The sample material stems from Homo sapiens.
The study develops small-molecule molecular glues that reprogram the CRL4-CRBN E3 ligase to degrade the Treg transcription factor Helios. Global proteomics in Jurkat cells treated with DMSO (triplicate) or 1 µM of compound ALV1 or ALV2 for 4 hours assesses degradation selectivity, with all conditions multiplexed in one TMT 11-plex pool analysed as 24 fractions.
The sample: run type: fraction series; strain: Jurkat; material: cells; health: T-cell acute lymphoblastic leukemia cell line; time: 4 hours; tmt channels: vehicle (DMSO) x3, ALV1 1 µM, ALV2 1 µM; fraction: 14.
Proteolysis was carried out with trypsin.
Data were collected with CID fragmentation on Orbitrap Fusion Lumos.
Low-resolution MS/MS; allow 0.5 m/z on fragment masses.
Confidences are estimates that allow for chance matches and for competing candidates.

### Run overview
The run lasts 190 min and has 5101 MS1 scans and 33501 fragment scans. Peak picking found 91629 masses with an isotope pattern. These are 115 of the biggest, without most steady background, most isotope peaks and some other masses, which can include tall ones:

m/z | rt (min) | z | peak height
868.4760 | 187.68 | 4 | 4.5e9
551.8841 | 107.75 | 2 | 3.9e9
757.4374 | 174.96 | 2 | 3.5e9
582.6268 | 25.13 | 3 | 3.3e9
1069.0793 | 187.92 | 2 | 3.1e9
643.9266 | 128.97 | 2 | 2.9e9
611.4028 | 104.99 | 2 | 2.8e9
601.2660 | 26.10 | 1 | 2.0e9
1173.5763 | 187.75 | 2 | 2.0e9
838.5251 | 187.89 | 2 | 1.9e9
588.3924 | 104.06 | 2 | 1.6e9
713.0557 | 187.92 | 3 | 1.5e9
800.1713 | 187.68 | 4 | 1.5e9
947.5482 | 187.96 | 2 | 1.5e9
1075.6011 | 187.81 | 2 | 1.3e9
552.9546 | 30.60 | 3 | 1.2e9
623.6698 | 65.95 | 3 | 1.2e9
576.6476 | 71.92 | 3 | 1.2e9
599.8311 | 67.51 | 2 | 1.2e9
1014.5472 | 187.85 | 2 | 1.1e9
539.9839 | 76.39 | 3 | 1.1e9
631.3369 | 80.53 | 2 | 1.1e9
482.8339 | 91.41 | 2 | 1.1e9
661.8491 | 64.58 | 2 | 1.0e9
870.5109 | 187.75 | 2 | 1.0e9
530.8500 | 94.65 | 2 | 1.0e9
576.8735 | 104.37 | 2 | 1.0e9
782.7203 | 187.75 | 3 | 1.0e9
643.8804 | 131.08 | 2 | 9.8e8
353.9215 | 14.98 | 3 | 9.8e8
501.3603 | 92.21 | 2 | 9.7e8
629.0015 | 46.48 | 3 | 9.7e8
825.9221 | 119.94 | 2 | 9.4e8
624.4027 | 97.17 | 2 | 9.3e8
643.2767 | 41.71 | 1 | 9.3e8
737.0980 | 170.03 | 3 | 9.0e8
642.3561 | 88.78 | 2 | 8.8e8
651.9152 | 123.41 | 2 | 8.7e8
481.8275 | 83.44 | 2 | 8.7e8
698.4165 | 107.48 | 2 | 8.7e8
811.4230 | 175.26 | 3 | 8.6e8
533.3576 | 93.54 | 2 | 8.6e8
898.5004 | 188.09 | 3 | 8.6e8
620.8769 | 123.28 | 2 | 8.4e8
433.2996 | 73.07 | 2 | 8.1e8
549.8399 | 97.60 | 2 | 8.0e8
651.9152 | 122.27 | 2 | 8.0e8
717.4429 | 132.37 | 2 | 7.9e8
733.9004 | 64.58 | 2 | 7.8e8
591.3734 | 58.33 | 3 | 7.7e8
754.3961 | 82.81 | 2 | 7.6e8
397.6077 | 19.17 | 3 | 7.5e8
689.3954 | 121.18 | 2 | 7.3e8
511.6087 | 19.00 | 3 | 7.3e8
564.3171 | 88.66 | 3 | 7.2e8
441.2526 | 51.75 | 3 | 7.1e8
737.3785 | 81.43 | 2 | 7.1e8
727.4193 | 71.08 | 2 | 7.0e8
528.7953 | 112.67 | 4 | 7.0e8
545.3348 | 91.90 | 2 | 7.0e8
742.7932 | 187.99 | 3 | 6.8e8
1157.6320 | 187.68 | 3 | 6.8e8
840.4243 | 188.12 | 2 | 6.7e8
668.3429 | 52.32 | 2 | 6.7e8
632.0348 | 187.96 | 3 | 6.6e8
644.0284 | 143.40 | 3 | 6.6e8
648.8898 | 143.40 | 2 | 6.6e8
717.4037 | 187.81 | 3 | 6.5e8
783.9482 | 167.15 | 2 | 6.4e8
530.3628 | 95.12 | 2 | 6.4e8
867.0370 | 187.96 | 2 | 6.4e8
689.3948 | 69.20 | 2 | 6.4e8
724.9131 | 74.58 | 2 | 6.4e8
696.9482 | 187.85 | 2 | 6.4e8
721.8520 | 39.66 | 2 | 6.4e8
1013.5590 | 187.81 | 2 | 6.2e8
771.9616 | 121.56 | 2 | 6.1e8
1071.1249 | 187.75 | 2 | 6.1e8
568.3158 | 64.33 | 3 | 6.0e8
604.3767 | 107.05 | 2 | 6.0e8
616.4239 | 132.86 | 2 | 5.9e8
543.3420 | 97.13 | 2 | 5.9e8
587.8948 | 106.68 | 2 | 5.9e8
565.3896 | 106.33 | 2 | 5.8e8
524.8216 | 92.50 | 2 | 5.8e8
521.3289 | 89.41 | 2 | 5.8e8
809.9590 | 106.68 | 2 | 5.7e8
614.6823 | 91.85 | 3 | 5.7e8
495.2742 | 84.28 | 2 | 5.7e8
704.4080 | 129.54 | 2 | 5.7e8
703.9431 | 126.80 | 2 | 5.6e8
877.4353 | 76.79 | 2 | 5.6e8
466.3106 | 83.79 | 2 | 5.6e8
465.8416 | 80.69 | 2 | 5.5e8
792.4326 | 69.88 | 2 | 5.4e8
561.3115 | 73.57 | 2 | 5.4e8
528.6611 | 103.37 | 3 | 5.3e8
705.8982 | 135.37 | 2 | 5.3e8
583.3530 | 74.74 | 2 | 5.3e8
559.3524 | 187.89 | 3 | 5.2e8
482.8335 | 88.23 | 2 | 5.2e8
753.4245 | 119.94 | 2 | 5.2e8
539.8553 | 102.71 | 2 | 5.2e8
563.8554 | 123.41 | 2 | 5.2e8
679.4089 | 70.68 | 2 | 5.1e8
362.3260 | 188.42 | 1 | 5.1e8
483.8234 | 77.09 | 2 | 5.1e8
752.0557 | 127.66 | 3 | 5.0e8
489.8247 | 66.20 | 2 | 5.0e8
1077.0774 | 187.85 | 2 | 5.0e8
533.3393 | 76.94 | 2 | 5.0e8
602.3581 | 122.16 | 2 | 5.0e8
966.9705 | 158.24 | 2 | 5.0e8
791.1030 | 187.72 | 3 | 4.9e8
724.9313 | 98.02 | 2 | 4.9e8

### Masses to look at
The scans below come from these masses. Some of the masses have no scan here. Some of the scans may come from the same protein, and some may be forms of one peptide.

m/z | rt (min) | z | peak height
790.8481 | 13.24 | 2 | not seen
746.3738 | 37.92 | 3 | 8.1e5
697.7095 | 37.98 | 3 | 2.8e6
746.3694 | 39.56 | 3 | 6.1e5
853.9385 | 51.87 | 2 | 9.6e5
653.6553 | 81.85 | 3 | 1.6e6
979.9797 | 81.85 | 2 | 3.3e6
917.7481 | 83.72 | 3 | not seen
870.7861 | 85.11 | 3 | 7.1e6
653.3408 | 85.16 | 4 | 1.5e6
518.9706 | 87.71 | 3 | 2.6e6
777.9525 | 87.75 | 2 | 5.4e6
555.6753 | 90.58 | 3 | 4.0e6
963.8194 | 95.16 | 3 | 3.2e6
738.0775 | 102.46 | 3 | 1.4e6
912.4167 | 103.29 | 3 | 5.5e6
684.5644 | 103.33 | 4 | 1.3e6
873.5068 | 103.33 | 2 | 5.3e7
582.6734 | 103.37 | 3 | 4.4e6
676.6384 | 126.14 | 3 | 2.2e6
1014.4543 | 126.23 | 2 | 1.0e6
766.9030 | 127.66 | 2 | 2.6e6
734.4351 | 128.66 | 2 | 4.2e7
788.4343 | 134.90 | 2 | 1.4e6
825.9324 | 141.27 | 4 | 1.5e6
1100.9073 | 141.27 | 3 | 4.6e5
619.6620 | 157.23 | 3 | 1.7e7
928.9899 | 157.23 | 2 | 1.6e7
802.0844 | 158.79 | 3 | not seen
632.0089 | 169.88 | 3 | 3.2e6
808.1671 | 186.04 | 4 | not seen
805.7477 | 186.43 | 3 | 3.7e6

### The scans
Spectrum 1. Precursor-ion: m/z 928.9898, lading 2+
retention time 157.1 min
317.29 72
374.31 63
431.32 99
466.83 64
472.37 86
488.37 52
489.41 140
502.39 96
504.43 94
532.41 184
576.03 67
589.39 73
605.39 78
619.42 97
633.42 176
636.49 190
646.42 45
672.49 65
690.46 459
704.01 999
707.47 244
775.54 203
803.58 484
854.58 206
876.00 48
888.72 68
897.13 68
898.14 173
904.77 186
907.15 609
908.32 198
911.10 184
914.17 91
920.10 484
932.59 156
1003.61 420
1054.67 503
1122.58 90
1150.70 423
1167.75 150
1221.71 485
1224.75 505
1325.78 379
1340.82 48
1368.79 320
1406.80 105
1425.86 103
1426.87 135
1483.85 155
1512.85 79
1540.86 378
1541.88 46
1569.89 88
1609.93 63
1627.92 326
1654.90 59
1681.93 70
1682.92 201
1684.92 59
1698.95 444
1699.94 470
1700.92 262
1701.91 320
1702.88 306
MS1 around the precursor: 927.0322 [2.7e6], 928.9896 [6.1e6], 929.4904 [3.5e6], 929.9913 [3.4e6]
Suggested sequence: [+229.1629]-SGGTTGIEAFAFGSGLR [firm, 99%]
What each peak is:
b1	317.29
b2	374.31
b3	431.32
y5-17	472.37
y5	489.41
a4	504.43
b4	532.41
a5	605.39
y6-17	619.42
b5	633.42
y6	636.49
b6-18	672.49
b6	690.46
y7	707.47
a7	775.54
b7	803.58
y8	854.58
precursor-18^2	920.10
b8	932.59
b9	1003.61
y10	1054.67
b10	1150.70
y11	1167.75
b11	1221.71
y12	1224.75
y13	1325.78
a12	1340.82
b12	1368.79
b13	1425.86
y14	1426.87
y15	1483.85
b14	1512.85
y16	1540.86
b15	1569.89
a16	1654.90
b16	1682.92

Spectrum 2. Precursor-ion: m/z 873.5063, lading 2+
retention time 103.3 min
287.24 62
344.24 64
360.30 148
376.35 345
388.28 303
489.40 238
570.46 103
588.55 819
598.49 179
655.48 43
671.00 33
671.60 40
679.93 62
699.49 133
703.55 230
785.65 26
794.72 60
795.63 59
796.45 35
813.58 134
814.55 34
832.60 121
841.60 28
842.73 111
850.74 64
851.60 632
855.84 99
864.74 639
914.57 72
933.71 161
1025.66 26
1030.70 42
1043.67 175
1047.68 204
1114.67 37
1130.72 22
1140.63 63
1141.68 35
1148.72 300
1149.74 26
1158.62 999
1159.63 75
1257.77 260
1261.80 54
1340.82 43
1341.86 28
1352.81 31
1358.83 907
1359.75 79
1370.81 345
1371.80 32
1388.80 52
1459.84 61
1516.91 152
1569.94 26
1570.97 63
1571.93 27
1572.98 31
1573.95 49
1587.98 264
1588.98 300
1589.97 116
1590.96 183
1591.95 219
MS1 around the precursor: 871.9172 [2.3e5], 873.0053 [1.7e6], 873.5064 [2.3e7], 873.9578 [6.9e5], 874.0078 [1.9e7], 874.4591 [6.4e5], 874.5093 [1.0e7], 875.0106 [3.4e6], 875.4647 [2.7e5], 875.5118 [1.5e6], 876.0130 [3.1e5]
Suggested sequence: [+229.1629]-GTPLTNTEDVLK[+229.1629] [firm, 99%]
What each peak is:
b1	287.24
a2	360.30
y1	376.35
b2	388.28
y2	489.40
a4 or y3-18	570.46
y3	588.55
b4	598.49
y10-18^2	671.00
a5	671.60
y10^2	679.93
b5	699.49
y4	703.55
a6	785.65
b6	813.58
y5	832.60
precursor-18^2	864.74
b7	914.57
y6	933.71
b8-18	1025.66
y7-17	1030.70
b8	1043.67
y7	1047.68
b9-18	1140.63
y8	1148.72
y8 isotope	1149.74
b9	1158.62
b9 isotope	1159.63
b10	1257.77
y9	1261.80
y10-18	1340.82
b11-18	1352.81
y10	1358.83
y10 isotope	1359.75
b11	1370.81
b11 isotope	1371.80
y11	1459.84

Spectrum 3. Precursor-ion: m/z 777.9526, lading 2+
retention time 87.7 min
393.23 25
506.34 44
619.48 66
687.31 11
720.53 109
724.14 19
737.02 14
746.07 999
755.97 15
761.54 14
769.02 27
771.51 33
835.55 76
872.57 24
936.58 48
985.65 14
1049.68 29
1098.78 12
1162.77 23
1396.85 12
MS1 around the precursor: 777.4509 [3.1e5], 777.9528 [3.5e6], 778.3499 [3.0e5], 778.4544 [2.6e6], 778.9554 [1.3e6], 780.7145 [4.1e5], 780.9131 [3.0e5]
Suggested sequence: [+229.1629]-YLLTPSM[+15.9949]QK[+229.1629] [firm, 99%]
What each peak is:
b1	393.23
b2	506.34
b3	619.48
b4	720.53
precursor-18^2	769.02
y5	835.55
y6	936.58
y7	1049.68

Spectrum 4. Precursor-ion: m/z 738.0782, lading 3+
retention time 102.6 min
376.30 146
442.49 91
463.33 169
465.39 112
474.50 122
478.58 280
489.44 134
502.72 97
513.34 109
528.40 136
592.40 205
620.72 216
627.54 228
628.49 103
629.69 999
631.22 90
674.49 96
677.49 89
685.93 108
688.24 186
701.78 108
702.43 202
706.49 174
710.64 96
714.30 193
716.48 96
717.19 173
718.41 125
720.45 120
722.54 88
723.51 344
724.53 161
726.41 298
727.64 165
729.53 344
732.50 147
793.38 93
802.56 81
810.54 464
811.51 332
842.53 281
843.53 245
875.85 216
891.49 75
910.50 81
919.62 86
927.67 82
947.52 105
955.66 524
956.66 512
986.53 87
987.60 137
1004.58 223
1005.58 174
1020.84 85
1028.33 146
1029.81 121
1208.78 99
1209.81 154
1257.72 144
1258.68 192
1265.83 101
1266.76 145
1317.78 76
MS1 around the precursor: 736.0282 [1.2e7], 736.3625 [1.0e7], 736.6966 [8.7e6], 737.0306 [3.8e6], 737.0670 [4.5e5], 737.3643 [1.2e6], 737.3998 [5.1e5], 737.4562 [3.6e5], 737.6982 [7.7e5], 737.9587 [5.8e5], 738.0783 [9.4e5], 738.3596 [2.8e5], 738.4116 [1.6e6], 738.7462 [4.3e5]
Suggested sequence: [+229.1629]-GQLVTNLPGVGHSMESK[+229.1629] [firm, 99%]
What each peak is:
y1	376.30
y2	463.33
y6^2	474.50
b3	528.40
y3	592.40
b4	627.54
b4 isotope	628.49
y10^2	629.69
y11^2	685.93
y4	723.51
y4 isotope	724.53
y13^2 or y5-17	793.38
y5	810.54
b6	842.53
b15^2	875.85
a7	927.67
y6	947.52
b7	955.66
y7-18	986.53
y7	1004.58
y7 isotope	1005.58
b10	1208.78
y10	1257.72
b11	1265.83

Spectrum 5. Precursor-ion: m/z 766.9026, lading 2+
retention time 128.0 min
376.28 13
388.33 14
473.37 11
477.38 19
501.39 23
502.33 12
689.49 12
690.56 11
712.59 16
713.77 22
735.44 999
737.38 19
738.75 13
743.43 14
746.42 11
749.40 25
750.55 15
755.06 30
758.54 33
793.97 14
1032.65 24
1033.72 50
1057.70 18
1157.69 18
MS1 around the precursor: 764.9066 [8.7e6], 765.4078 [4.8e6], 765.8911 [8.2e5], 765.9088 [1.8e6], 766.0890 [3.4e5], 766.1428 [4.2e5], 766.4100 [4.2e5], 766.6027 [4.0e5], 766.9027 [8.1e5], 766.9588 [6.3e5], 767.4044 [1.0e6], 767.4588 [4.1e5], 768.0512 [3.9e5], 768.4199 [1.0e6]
Suggested sequence: [+229.1629]-M[+15.9949]WEELPEVVR [tentative, 60%]; else [+229.1629]-AIDC[+57.0215]M[+15.9949]SHPK[+229.1629] [speculative, 10%]
Another sequence also explains some of the peaks.
What each peak is (top candidate): no ion series assigned

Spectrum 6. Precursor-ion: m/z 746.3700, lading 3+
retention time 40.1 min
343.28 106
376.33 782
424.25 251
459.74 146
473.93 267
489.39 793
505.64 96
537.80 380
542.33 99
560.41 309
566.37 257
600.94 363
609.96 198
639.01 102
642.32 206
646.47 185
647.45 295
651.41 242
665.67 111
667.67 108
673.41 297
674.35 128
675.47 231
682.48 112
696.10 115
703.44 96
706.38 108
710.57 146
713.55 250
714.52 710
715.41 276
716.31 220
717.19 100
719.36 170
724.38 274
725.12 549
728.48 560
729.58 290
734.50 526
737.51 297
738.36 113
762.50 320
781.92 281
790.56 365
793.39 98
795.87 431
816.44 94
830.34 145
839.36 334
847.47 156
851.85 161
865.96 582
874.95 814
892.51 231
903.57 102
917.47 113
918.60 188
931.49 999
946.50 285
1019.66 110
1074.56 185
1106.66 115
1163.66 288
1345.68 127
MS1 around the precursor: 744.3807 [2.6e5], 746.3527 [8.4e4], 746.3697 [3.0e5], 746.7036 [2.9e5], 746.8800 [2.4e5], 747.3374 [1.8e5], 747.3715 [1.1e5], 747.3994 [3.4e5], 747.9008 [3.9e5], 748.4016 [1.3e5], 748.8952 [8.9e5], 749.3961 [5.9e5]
Suggested sequence: [+229.1629]-SHM[+15.9949]MDVQGSTQDS[+27.9949]AIK[+229.1629] [tentative, 45%]; else [+229.1629]-SHMM[+15.9949]DVQGSTQDS[+27.9949]AIK[+229.1629] [speculative, 20%]; else [+229.1629]-SHM[+15.9949]MDVQGST[+27.9949]QDSAIK[+229.1629] [speculative, 15%]
The fragments leave the site open.
What each peak is (top candidate):
y1	376.33
b5^2	424.25
b6^2	473.93
y2	489.39
b7^2	537.80
y3	560.41
b8^2	566.37
b9-18^2	600.94
b9^2	609.96
y10^2	646.47
b10-18^2	651.41
y4	675.47
y11^2	696.10
b11^2	724.38
b12^2	781.92
y5	790.56
b13^2	839.36
b5	847.47
b14-18^2	865.96
b14^2	874.95
y14^2	892.51
y6	918.60
b15^2	931.49
b6	946.50
y7	1019.66
b7	1074.56
y8	1106.66
y9	1163.66

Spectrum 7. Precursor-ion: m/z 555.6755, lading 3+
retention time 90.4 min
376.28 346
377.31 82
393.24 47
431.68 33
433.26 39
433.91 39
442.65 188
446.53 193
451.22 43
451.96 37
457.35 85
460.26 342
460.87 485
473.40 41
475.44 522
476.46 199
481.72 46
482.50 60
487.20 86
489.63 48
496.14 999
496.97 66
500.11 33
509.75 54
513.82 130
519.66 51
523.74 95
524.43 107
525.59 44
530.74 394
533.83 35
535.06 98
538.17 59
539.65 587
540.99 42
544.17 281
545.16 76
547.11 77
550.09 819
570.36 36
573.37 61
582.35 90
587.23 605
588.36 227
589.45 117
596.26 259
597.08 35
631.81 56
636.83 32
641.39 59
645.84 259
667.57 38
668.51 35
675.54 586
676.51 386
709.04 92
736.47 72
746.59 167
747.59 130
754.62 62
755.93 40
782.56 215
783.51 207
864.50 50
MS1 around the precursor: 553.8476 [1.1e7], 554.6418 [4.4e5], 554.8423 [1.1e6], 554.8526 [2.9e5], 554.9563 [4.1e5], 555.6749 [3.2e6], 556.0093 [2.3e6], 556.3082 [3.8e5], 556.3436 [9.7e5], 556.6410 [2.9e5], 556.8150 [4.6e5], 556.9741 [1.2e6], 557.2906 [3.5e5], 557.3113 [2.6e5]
Suggested sequence: [+229.1629]-NLPLDHASLVK[+229.1629] [firm, 99%]
What each peak is:
y1	376.28
y1 isotope	377.31
y6^2	442.65
b2	457.35
b6^2	460.26
y2	475.44
y2 isotope	476.46
b7^2	496.14
b8^2	539.65
precursor-18^3	550.09
b4	667.57
y4	675.54
y5	746.59
b5	782.56

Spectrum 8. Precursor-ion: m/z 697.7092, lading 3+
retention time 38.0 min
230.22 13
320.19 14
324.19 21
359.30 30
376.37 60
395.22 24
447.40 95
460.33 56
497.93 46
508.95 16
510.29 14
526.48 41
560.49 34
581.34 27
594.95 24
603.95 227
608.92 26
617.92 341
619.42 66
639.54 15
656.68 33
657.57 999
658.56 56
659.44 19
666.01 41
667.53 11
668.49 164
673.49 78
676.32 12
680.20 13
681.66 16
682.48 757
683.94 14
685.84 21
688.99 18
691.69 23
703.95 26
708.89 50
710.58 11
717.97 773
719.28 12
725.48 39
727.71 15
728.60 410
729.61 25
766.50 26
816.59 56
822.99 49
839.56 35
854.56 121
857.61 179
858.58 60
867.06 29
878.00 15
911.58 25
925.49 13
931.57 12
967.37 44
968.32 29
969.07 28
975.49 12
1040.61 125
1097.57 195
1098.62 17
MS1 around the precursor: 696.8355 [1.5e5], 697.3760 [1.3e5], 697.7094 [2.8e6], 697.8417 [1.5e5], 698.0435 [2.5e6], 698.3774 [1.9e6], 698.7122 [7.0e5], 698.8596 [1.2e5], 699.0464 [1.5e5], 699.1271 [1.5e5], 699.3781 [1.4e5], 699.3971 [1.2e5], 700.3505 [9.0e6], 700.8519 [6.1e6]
Suggested sequence: [+229.1629]-ETPPAEGEGHEAPIAK[+229.1629] [firm, 99%]
What each peak is:
y1	376.37
y2	447.40
b2	460.33
y7^2	497.93
y8^2	526.48
y3	560.49
b10-18^2	608.92
b10^2	617.92
y10^2	619.42
y4	657.57
y4 isotope	658.56
b11-18^2	673.49
b11^2	682.48
b12-18^2	708.89
b12^2	717.97
b5	725.48
y5	728.60
y5 isotope	729.61
b13^2	766.50
y14^2	816.59
b14^2	822.99
y6-18	839.56
b6	854.56
y6	857.61
y15^2	867.06
b7	911.58
b8	1040.61
b9	1097.57
b9 isotope	1098.62

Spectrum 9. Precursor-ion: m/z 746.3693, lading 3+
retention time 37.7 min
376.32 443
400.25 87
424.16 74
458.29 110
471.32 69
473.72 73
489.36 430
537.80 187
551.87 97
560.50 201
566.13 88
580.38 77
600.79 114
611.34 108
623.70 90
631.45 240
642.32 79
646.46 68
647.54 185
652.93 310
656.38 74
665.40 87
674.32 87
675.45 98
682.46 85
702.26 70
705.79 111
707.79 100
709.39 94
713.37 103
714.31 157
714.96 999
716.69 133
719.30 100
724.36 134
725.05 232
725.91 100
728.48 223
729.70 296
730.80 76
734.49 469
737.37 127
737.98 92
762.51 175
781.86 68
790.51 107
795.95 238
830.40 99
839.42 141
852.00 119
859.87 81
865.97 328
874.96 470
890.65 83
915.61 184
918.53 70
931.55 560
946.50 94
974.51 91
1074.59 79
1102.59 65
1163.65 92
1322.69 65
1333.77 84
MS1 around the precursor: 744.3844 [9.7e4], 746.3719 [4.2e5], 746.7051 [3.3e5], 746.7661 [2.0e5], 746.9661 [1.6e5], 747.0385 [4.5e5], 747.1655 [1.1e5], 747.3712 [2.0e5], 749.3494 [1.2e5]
Suggested sequence: unknown

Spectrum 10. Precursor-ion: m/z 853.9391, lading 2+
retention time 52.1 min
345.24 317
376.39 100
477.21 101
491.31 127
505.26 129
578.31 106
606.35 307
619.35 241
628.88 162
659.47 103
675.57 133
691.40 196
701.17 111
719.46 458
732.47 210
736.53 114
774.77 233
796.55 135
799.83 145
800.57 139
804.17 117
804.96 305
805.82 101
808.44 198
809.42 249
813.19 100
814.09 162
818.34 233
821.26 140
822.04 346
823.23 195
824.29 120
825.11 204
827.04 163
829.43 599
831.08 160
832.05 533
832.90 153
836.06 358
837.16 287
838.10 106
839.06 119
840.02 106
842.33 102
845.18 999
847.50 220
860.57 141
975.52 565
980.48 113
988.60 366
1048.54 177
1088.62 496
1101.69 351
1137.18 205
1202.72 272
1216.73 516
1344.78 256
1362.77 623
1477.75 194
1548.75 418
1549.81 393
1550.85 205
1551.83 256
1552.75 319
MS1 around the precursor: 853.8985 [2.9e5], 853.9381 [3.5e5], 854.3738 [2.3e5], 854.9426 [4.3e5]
Suggested sequence: [+229.1629]-DC[+57.0215]TLQQLQQSTR [firm, 99%]
What each peak is:
b1	345.24
a2	477.21
y4	491.31
b2	505.26
a3	578.31
b3	606.35
y5	619.35
a4	691.40
b4	719.46
y6	732.47
b5-18	829.43
precursor-18^2	845.18
b5	847.50
y7	860.57
b6	975.52
y8	988.60
b7	1088.62
y9	1101.69
y10	1202.72
b8	1216.73
b9	1344.78
y11	1362.77

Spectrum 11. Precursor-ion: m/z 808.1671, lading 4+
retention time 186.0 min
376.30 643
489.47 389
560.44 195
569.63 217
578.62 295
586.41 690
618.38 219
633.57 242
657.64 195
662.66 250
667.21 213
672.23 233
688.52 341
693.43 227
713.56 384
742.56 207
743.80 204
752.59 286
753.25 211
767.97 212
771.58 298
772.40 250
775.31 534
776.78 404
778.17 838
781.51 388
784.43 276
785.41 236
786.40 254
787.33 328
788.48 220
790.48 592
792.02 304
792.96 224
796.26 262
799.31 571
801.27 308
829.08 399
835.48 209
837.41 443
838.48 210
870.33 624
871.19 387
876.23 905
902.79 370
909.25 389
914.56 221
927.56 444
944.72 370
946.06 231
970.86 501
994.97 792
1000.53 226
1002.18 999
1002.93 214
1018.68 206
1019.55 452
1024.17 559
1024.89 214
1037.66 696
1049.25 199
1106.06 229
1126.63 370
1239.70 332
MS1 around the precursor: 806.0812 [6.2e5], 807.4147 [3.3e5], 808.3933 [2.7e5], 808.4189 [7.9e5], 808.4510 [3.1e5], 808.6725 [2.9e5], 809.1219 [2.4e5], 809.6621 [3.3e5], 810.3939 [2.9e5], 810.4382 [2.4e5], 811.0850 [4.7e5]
Suggested sequence: no reliable match

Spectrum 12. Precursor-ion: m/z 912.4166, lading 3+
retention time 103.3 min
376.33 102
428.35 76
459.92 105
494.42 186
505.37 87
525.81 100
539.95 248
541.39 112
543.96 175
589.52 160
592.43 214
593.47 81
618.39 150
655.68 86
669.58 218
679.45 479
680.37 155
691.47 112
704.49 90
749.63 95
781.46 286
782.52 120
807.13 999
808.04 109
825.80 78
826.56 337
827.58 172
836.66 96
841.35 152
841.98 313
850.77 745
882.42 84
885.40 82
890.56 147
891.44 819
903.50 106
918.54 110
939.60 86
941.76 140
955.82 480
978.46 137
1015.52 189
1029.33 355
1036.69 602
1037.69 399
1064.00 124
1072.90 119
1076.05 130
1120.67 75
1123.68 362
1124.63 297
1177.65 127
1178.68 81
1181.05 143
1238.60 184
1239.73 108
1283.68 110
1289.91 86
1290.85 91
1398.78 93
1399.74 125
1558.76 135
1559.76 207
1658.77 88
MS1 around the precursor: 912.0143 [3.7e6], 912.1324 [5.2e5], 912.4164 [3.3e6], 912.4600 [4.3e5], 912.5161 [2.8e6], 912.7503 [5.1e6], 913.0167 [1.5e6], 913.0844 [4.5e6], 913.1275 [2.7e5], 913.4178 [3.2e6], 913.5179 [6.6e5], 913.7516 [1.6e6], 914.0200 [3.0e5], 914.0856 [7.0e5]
Suggested sequence: [+229.1629]-EAGMYHC[+57.0215]VC[+57.0215]C[+57.0215]DSPLFSSEK[+229.1629] [firm, 99%]
What each peak is:
y1	376.33
b6^2	459.92
y2	505.37
b7^2	539.95
b8^2	589.52
y3	592.43
y3 isotope	593.47
b4	618.39
b9^2	669.58
y4	679.45
y4 isotope	680.37
b10^2	749.63
b5	781.46
b5 isotope	782.52
b11^2	807.13
y5	826.56
y5 isotope	827.58
b12-18^2	841.35
b12^2	850.77
b6	918.54
y6	939.60
b14^2	955.82
b15^2	1029.33
y7	1036.69
y7 isotope	1037.69
b16^2	1072.90
y8	1123.68
y8 isotope	1124.63
b8	1177.65
b8 isotope	1178.68
y9	1238.60
y9 isotope	1239.73
y10	1398.78
y11	1558.76

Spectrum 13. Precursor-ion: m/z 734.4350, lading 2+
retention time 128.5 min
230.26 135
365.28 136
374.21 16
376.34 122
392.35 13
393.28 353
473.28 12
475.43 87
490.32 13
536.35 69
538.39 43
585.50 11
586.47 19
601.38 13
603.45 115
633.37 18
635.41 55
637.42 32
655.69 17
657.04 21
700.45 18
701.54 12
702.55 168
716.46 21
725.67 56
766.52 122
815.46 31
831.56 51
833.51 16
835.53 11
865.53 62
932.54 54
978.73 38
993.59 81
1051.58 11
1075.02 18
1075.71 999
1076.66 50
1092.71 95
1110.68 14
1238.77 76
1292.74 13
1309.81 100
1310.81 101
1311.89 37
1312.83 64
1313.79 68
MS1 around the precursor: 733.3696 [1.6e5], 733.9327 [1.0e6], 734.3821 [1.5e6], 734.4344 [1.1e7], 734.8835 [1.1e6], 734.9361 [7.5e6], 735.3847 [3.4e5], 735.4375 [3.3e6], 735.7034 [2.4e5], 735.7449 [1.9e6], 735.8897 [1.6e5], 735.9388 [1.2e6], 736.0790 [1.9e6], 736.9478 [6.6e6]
Suggested sequence: [+229.1629]-YPFEVQVK[+229.1629] [firm, 99%]
What each peak is:
a1	365.28
y1	376.34
b1	393.28
y2	475.43
b2	490.32
y7^2	538.39
y3-18	585.50
y3	603.45
b3	637.42
y4	702.55
precursor-18^2	725.67
b4	766.52
y5	831.56
b5	865.53
y6	978.73
b6	993.59
y7	1075.71
y7 isotope	1076.66
b7	1092.71

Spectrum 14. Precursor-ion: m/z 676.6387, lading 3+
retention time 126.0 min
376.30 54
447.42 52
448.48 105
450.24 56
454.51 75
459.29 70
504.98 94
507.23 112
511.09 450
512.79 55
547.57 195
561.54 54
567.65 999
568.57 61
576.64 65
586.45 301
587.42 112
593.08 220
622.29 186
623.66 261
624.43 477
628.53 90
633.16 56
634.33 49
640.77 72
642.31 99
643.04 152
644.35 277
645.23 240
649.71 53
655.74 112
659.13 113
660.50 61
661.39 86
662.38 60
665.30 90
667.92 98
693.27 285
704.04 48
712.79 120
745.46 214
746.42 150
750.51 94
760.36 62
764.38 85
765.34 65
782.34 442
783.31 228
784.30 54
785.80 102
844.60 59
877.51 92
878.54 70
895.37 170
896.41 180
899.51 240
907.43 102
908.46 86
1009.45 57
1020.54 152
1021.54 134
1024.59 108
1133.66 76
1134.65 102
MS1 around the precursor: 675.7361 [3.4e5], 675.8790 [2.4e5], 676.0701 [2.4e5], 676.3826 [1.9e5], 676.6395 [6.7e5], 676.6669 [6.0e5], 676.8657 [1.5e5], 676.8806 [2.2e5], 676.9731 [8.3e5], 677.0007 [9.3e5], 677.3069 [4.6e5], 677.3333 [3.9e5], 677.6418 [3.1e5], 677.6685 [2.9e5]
Suggested sequence: [+229.1629]-GDNDEFLLLC[+57.0215]DGC[+57.0215]DR [firm, 99%]
What each peak is:
y7^2	448.48
y3	450.24
y8^2	504.98
y4	507.23
b7^2	511.09
y9^2	561.54
b8^2	567.65
y5	622.29
b10^2	704.04
b5	760.36
y6	782.34
y6 isotope	783.31
y7	895.37
b6	907.43
b7	1020.54
b8	1133.66

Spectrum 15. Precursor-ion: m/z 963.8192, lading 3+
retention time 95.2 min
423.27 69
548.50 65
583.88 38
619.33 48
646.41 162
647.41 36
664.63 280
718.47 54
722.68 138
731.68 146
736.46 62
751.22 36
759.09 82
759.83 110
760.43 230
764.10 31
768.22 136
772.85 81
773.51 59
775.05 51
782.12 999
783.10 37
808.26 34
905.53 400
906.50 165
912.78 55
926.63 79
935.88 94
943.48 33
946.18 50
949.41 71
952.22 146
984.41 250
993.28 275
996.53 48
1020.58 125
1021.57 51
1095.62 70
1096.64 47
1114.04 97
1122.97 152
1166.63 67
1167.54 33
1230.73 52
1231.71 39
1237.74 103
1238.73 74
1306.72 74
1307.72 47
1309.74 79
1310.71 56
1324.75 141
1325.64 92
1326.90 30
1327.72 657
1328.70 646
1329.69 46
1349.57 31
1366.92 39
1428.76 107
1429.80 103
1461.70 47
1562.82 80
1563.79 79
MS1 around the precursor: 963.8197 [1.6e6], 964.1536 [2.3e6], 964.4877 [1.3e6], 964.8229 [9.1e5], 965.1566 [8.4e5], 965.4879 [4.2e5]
Suggested sequence: [+229.1629]-GSTSSSPYVAASHTPPIN[+0.9840]GSDSILGTR [firm, 98%]
What each peak is:
y6	646.41
y6 isotope	647.41
y13^2	664.63
b6-18	718.47
b13-18^2	722.68
b13^2	731.68
b6	736.46
b14-18^2	772.85
b14^2	782.12
y9	905.53
y9 isotope	906.50
b17-18^2	926.63
b17^2	935.88
b18^2	993.28
b8	996.53
y10	1020.58
b9	1095.62
b9 isotope	1096.64
b21^2	1122.97
b10	1166.63
b10 isotope	1167.54
y12	1230.73
y12 isotope	1231.71
b11	1237.74
b11 isotope	1238.73
b12-18	1306.72
y13-18	1309.74
b12	1324.75
b12 isotope	1325.64
y13	1327.72
y13 isotope	1328.70
y14	1428.76
y14 isotope	1429.80
b13	1461.70
b14	1562.82
b14 isotope	1563.79

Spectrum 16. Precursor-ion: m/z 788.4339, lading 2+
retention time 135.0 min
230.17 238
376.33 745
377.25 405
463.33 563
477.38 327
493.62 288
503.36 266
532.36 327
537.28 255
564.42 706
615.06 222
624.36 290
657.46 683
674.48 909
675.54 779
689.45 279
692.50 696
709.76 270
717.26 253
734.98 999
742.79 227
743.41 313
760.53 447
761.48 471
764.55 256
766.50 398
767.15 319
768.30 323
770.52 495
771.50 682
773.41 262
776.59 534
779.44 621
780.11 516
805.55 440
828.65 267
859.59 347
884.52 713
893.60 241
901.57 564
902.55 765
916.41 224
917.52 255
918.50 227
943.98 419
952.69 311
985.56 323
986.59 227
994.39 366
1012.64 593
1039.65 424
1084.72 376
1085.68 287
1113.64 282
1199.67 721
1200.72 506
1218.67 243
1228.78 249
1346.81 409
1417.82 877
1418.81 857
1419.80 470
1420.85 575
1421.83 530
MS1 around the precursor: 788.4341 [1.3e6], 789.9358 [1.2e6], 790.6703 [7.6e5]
Suggested sequence: [+229.1629]-FC[+57.0215]SFLQTSK[+229.1629] [firm, 99%]
What each peak is:
y1	376.33
y2	463.33
b2	537.28
y3	564.42
b3	624.36
y4	692.50
b4	771.50
precursor-18^2	779.44
y5	805.55
b5	884.52
y6	952.69
b6	1012.64
y7	1039.65
b7	1113.64
y8	1199.67

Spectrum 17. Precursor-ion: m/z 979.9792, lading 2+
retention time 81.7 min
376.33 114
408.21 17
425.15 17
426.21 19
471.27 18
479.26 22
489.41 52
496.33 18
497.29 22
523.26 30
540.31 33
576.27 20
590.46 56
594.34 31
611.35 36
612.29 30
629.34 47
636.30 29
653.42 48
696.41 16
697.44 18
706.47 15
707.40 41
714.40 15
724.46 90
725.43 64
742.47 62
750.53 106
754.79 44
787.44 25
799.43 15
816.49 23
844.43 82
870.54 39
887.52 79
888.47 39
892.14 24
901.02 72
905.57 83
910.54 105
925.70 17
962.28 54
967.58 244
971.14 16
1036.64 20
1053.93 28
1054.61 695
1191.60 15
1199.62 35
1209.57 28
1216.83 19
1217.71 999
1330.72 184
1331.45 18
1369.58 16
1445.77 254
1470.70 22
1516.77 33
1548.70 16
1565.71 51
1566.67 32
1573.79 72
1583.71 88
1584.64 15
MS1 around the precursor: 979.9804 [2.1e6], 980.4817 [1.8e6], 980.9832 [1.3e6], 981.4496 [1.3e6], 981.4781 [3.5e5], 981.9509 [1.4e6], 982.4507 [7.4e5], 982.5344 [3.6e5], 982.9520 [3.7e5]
Suggested sequence: ASLNGADIYSGC[+57.0215]C[+57.0215]TLK[+229.1629] [firm, 99%]
What each peak is:
y1	376.33
y2	489.41
b6-18	496.33
b6-17	497.29
y3	590.46
b7-18	611.35
b7	629.34
b8-18	724.46
b8	742.47
y4	750.53
y12^2	787.44
y13^2	844.43
b9-18	887.52
y14-18^2	892.14
y14^2	901.02
b9	905.57
y5	910.54
y6	967.58
y7	1054.61
b12-18	1191.60
y8-18	1199.62
b12	1209.57
y8	1217.71
y9	1330.72
b13	1369.58
y10	1445.77
b14	1470.70
y11	1516.77
b15-18	1565.71
y12	1573.79
b15	1583.71
b15 isotope	1584.64

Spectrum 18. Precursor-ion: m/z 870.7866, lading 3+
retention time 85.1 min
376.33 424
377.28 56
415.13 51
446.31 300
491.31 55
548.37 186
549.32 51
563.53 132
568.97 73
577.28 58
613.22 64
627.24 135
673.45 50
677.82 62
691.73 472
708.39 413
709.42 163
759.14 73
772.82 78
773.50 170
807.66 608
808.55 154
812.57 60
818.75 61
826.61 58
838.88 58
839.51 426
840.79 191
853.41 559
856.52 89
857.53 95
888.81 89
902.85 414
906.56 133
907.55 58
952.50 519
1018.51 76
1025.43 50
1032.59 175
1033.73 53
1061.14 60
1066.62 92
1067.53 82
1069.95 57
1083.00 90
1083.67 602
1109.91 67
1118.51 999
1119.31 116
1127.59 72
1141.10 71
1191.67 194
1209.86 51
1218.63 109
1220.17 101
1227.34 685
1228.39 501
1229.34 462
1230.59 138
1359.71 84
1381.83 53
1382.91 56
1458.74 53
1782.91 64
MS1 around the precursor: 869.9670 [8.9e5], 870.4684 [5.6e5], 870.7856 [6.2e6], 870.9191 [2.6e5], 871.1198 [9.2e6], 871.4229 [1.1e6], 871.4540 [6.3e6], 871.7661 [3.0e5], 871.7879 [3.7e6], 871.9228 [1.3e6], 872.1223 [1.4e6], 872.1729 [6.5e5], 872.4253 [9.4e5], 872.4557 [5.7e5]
Suggested sequence: [+229.1629]-TDVQRPQVVEYC[+57.0215]VVC[+57.0215]GDK[+229.1629] [firm, 99%]
What each peak is:
y1	376.33
y1 isotope	377.28
b2	446.31
y2	491.31
y3	548.37
y3 isotope	549.32
b8^2	577.28
b9^2	627.24
b4	673.45
b10^2	691.73
y4	708.39
y4 isotope	709.42
b11^2	772.82
y5	807.66
y5 isotope	808.55
b5-17	812.57
b12^2	853.41
b13^2	902.85
y6	906.56
y6 isotope	907.55
b14^2	952.50
y7	1066.62
y16^2	1083.00
b17^2	1118.51
b10	1381.83
b10 isotope	1382.91

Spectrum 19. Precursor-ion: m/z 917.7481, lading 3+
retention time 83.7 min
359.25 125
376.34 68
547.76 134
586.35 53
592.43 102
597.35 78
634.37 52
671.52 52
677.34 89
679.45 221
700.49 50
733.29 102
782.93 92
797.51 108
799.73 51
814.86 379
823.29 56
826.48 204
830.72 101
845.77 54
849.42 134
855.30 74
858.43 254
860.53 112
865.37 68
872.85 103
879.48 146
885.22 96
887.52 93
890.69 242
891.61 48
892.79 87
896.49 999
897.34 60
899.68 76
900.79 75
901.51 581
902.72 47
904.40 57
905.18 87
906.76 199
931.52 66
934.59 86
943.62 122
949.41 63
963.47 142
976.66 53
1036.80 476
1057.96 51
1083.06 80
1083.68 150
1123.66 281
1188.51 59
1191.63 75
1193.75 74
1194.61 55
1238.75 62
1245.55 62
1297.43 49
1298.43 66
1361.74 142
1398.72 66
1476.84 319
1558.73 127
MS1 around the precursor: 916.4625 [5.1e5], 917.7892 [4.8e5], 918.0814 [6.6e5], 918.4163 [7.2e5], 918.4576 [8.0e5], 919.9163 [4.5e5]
Compared with scan 12, this peptide measures about 15.99 Da heavier. Shared peaks include scan 12's y1, y3, y4, y5, y8, y9, y10 and y11. Shifted by that mass, divided by the ion's charge: that scan's b4 to 634.37, b5 to 797.51, b6 to 934.59, b7^2 to 547.76, b8^2 to 597.35.
Suggested sequence: [+229.1629]-EAGM[+15.9949]YHC[+57.0215]VC[+57.0215]C[+57.0215]DSPLFSSEK[+229.1629] [firm, 99%]
What each peak is:
b1	359.25
y1	376.34
b7^2	547.76
y3	592.43
b8^2	597.35
b4	634.37
b9^2	677.34
y4	679.45
b5	797.51
b11^2	814.86
y5	826.48
b12-18^2	849.42
b12^2	858.43
b13^2	906.76
b6	934.59
b14^2	963.47
b15^2 or y7	1036.80
y8	1123.66
y9	1238.75
y10	1398.72
y11	1558.73

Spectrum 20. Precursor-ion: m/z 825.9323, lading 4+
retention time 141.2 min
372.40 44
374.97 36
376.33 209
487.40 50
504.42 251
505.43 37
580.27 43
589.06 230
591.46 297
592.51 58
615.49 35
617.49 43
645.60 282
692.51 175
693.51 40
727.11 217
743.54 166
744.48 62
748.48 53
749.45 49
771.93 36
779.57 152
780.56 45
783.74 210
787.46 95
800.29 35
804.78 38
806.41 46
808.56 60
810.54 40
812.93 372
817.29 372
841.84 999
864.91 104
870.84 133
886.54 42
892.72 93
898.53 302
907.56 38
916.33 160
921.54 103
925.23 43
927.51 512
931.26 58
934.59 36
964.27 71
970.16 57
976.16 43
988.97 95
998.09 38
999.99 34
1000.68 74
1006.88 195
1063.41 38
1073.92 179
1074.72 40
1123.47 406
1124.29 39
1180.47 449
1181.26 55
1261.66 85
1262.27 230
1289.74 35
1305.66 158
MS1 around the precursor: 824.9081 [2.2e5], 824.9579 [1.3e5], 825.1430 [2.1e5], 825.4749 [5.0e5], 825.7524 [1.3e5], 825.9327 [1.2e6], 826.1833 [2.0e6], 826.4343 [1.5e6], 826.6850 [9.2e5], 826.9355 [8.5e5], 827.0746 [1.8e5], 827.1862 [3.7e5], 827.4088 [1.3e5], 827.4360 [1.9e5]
Suggested sequence: [+229.1629]-AVNYAADNQIYIAGHPAFVNYSTSQK[+229.1629] [firm, 99%]
What each peak is:
a2	372.40
y1	376.33
y2-17	487.40
y2	504.42
y2 isotope	505.43
b9^2	589.06
y3	591.46
y3 isotope	592.51
b10^2	645.60
y4	692.51
y4 isotope	693.51
b11^2 or y11-18^2	727.11
b5	748.48
y5	779.57
y5 isotope	780.56
b15^2 or y15-18^2	916.33
y15^2	925.23
b7	934.59
y16^2	1006.88
b18^2	1073.92
b19^2	1123.47
b20^2	1180.47
b21^2 or a10	1261.66
b10	1289.74

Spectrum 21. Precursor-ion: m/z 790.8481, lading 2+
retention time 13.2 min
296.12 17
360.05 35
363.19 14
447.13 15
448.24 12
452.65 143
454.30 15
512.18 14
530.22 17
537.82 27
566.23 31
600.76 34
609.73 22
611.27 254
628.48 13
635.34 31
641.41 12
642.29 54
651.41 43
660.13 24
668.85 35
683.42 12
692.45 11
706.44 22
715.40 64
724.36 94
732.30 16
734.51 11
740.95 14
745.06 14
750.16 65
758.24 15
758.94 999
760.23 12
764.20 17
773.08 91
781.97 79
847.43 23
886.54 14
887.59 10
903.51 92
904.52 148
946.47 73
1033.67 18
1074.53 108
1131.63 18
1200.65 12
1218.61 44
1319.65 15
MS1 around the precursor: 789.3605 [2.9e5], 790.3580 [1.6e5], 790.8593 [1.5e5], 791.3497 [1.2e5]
Suggested sequence: [+229.1629]-SHMM[+15.9949]DVQGSTQD [tentative, 50%]; else [+229.1629]-SHM[+15.9949]MDVQGSTQD [tentative, 50%]
The fragments leave the site open.
What each peak is (top candidate):
y3	363.19
b7^2	537.82
b8^2	566.23
b9^2	609.73
y6	635.34
b11^2	724.36
precursor-18^2	781.97
b5	847.43
b6	946.47
b7	1074.53
b9	1218.61
b10	1319.65

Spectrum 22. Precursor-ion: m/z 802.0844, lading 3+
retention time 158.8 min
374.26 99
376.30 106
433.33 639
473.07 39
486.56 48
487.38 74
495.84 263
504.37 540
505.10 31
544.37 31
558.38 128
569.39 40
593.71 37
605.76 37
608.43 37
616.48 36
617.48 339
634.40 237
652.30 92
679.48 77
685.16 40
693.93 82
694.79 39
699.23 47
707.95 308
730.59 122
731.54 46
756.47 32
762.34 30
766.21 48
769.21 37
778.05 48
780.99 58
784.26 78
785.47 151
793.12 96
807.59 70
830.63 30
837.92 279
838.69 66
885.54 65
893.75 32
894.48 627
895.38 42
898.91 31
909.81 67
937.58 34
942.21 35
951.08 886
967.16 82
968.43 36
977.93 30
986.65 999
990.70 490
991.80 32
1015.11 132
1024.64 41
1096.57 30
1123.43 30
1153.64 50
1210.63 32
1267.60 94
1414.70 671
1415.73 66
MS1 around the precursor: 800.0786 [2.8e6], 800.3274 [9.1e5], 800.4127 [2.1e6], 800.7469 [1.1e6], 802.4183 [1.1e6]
Suggested sequence: [+229.1629]-SQYAQGC[+57.0215]EGGFPYLIAGK[+229.1629] [firm, 99%]
What each peak is:
y1	376.30
y2	433.33
y3-17	487.38
y7^2	495.84
y3	504.37
y8^2	569.39
b3	608.43
y4	617.48
b10^2	634.40
b4	679.48
b11^2	707.95
y5	730.59
y5 isotope	731.54
b12^2	756.47
b5	807.59
b13^2	837.92
b14-18^2	885.54
y6	893.75
b14^2	894.48
b15^2	951.08
b16^2	986.65
y7	990.70
y7 isotope	991.80
b17^2	1015.11
b7	1024.64
b8	1153.64
b9	1210.63
b10	1267.60
b11	1414.70
b11 isotope	1415.73

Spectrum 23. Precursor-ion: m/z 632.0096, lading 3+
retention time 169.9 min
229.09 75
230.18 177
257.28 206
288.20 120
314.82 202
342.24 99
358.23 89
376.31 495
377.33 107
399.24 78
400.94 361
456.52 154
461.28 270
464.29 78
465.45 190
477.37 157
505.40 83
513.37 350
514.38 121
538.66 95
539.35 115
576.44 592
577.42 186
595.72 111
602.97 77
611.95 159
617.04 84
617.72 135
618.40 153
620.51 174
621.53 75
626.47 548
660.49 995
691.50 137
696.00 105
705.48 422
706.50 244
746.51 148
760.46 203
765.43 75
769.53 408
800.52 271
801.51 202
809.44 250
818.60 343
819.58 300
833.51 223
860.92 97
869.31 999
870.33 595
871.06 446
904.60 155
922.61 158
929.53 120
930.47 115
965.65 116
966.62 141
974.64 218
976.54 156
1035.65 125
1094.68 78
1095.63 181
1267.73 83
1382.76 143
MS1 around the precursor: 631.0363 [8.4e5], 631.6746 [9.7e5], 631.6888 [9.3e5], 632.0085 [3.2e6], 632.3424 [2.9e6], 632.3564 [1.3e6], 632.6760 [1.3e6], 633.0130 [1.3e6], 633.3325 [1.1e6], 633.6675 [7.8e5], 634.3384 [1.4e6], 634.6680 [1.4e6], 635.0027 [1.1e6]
Suggested sequence: [+229.1629]-SFLQLFEGDDHK[+229.1629] [firm, 99%]
What each peak is:
y2^2	257.28
y3^2	314.82
y1-18	358.23
y1	376.31
y1 isotope	377.33
y5^2	400.94
b2	464.29
y6^2	465.45
y2	513.37
y2 isotope	514.38
b8^2	576.44
y8^2	595.72
b10^2	691.50
b4	705.48
b4 isotope	706.50
y5 or b5-18	800.52
b5	818.60
y6	929.53
b6	965.65
b7	1094.68

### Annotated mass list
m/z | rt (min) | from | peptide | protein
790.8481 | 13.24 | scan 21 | [+229.1629]-SHMM[+15.9949]DVQGSTQD (site uncertain) | PDIA4
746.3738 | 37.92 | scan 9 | unassigned | -
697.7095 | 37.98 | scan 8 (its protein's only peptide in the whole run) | [+229.1629]-ETPPAEGEGHEAPIAK[+229.1629] | SH3PXD2A (rests on one peptide)
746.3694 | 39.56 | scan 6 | [+229.1629]-SHM[+15.9949]MDVQGSTQDS[+27.9949]AIK[+229.1629] (site uncertain) | PDIA4
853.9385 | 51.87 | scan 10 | [+229.1629]-DC[+57.0215]TLQQLQQSTR | REV1
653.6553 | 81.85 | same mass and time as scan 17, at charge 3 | ASLNGADIYSGC[+57.0215]C[+57.0215]TLK[+229.1629] | HNRNPL
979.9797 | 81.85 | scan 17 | ASLNGADIYSGC[+57.0215]C[+57.0215]TLK[+229.1629] | HNRNPL
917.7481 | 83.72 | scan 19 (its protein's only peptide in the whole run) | [+229.1629]-EAGM[+15.9949]YHC[+57.0215]VC[+57.0215]C[+57.0215]DSPLFSSEK[+229.1629] | MSRB2 (rests on one peptide)
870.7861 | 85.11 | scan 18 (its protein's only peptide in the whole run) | [+229.1629]-TDVQRPQVVEYC[+57.0215]VVC[+57.0215]GDK[+229.1629] | NR2C2 (rests on one peptide)
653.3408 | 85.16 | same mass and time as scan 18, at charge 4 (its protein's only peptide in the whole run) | [+229.1629]-TDVQRPQVVEYC[+57.0215]VVC[+57.0215]GDK[+229.1629] | NR2C2 (rests on one peptide)
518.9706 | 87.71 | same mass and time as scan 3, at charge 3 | [+229.1629]-YLLTPSM[+15.9949]QK[+229.1629] | PSMG2
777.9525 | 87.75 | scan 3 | [+229.1629]-YLLTPSM[+15.9949]QK[+229.1629] | PSMG2
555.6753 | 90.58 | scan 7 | [+229.1629]-NLPLDHASLVK[+229.1629] | SETD1A
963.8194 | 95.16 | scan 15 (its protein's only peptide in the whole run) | [+229.1629]-GSTSSSPYVAASHTPPIN[+0.9840]GSDSILGTR | TCF12 (rests on one peptide)
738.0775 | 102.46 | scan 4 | [+229.1629]-GQLVTNLPGVGHSMESK[+229.1629] | REV1
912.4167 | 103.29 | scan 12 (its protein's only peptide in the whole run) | [+229.1629]-EAGMYHC[+57.0215]VC[+57.0215]C[+57.0215]DSPLFSSEK[+229.1629] | MSRB2 (rests on one peptide)
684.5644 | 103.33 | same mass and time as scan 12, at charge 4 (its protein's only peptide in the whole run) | [+229.1629]-EAGMYHC[+57.0215]VC[+57.0215]C[+57.0215]DSPLFSSEK[+229.1629] | MSRB2 (rests on one peptide)
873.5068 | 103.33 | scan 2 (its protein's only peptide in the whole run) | [+229.1629]-GTPLTNTEDVLK[+229.1629] | POLR3G (rests on one peptide)
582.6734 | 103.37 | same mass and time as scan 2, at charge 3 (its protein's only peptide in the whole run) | [+229.1629]-GTPLTNTEDVLK[+229.1629] | POLR3G (rests on one peptide)
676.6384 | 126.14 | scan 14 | [+229.1629]-GDNDEFLLLC[+57.0215]DGC[+57.0215]DR | BAZ2A
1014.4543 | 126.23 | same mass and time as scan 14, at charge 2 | [+229.1629]-GDNDEFLLLC[+57.0215]DGC[+57.0215]DR | BAZ2A
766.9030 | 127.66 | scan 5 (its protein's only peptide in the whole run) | [+229.1629]-M[+15.9949]WEELPEVVR (uncertain) | BDH1, if the peptide is right (rests on one peptide)
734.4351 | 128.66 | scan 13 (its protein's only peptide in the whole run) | [+229.1629]-YPFEVQVK[+229.1629] | CD1C (rests on one peptide)
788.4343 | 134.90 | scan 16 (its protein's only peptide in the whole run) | [+229.1629]-FC[+57.0215]SFLQTSK[+229.1629] | IPP (rests on one peptide)
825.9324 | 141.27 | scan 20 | [+229.1629]-AVNYAADNQIYIAGHPAFVNYSTSQK[+229.1629] | HNRNPL
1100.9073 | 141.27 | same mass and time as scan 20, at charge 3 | [+229.1629]-AVNYAADNQIYIAGHPAFVNYSTSQK[+229.1629] | HNRNPL
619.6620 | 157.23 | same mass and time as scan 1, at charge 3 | [+229.1629]-SGGTTGIEAFAFGSGLR | SETD1A
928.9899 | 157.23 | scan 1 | [+229.1629]-SGGTTGIEAFAFGSGLR | SETD1A
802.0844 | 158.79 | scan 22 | [+229.1629]-SQYAQGC[+57.0215]EGGFPYLIAGK[+229.1629] | CTSC
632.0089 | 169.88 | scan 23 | [+229.1629]-SFLQLFEGDDHK[+229.1629] | ADSL
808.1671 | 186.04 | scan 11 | unassigned | -
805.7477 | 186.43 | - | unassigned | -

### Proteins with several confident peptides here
- Scans 1 and 7: 2 peptides of Histone-lysine N-methyltransferase SETD1A (SETD1A, O15047). These scans cover residues 869-885 and 1209-1219 of its 1707 residues.
- Scans 4 and 10: 2 peptides of DNA repair protein REV1 (REV1, Q9UBZ9). These scans cover residues 273-284 and 643-659 of its 1251 residues.
- Scans 6 and 21: 2 peptides of Protein disulfide-isomerase A4 (PDIA4, P13667). These scans cover residues 371-386 of its 645 residues.
- Scans 17 and 20: 2 peptides of Heterogeneous nuclear ribonucleoprotein L (HNRNPL, P14866). These scans cover residues 153-178 and 249-264 of its 589 residues.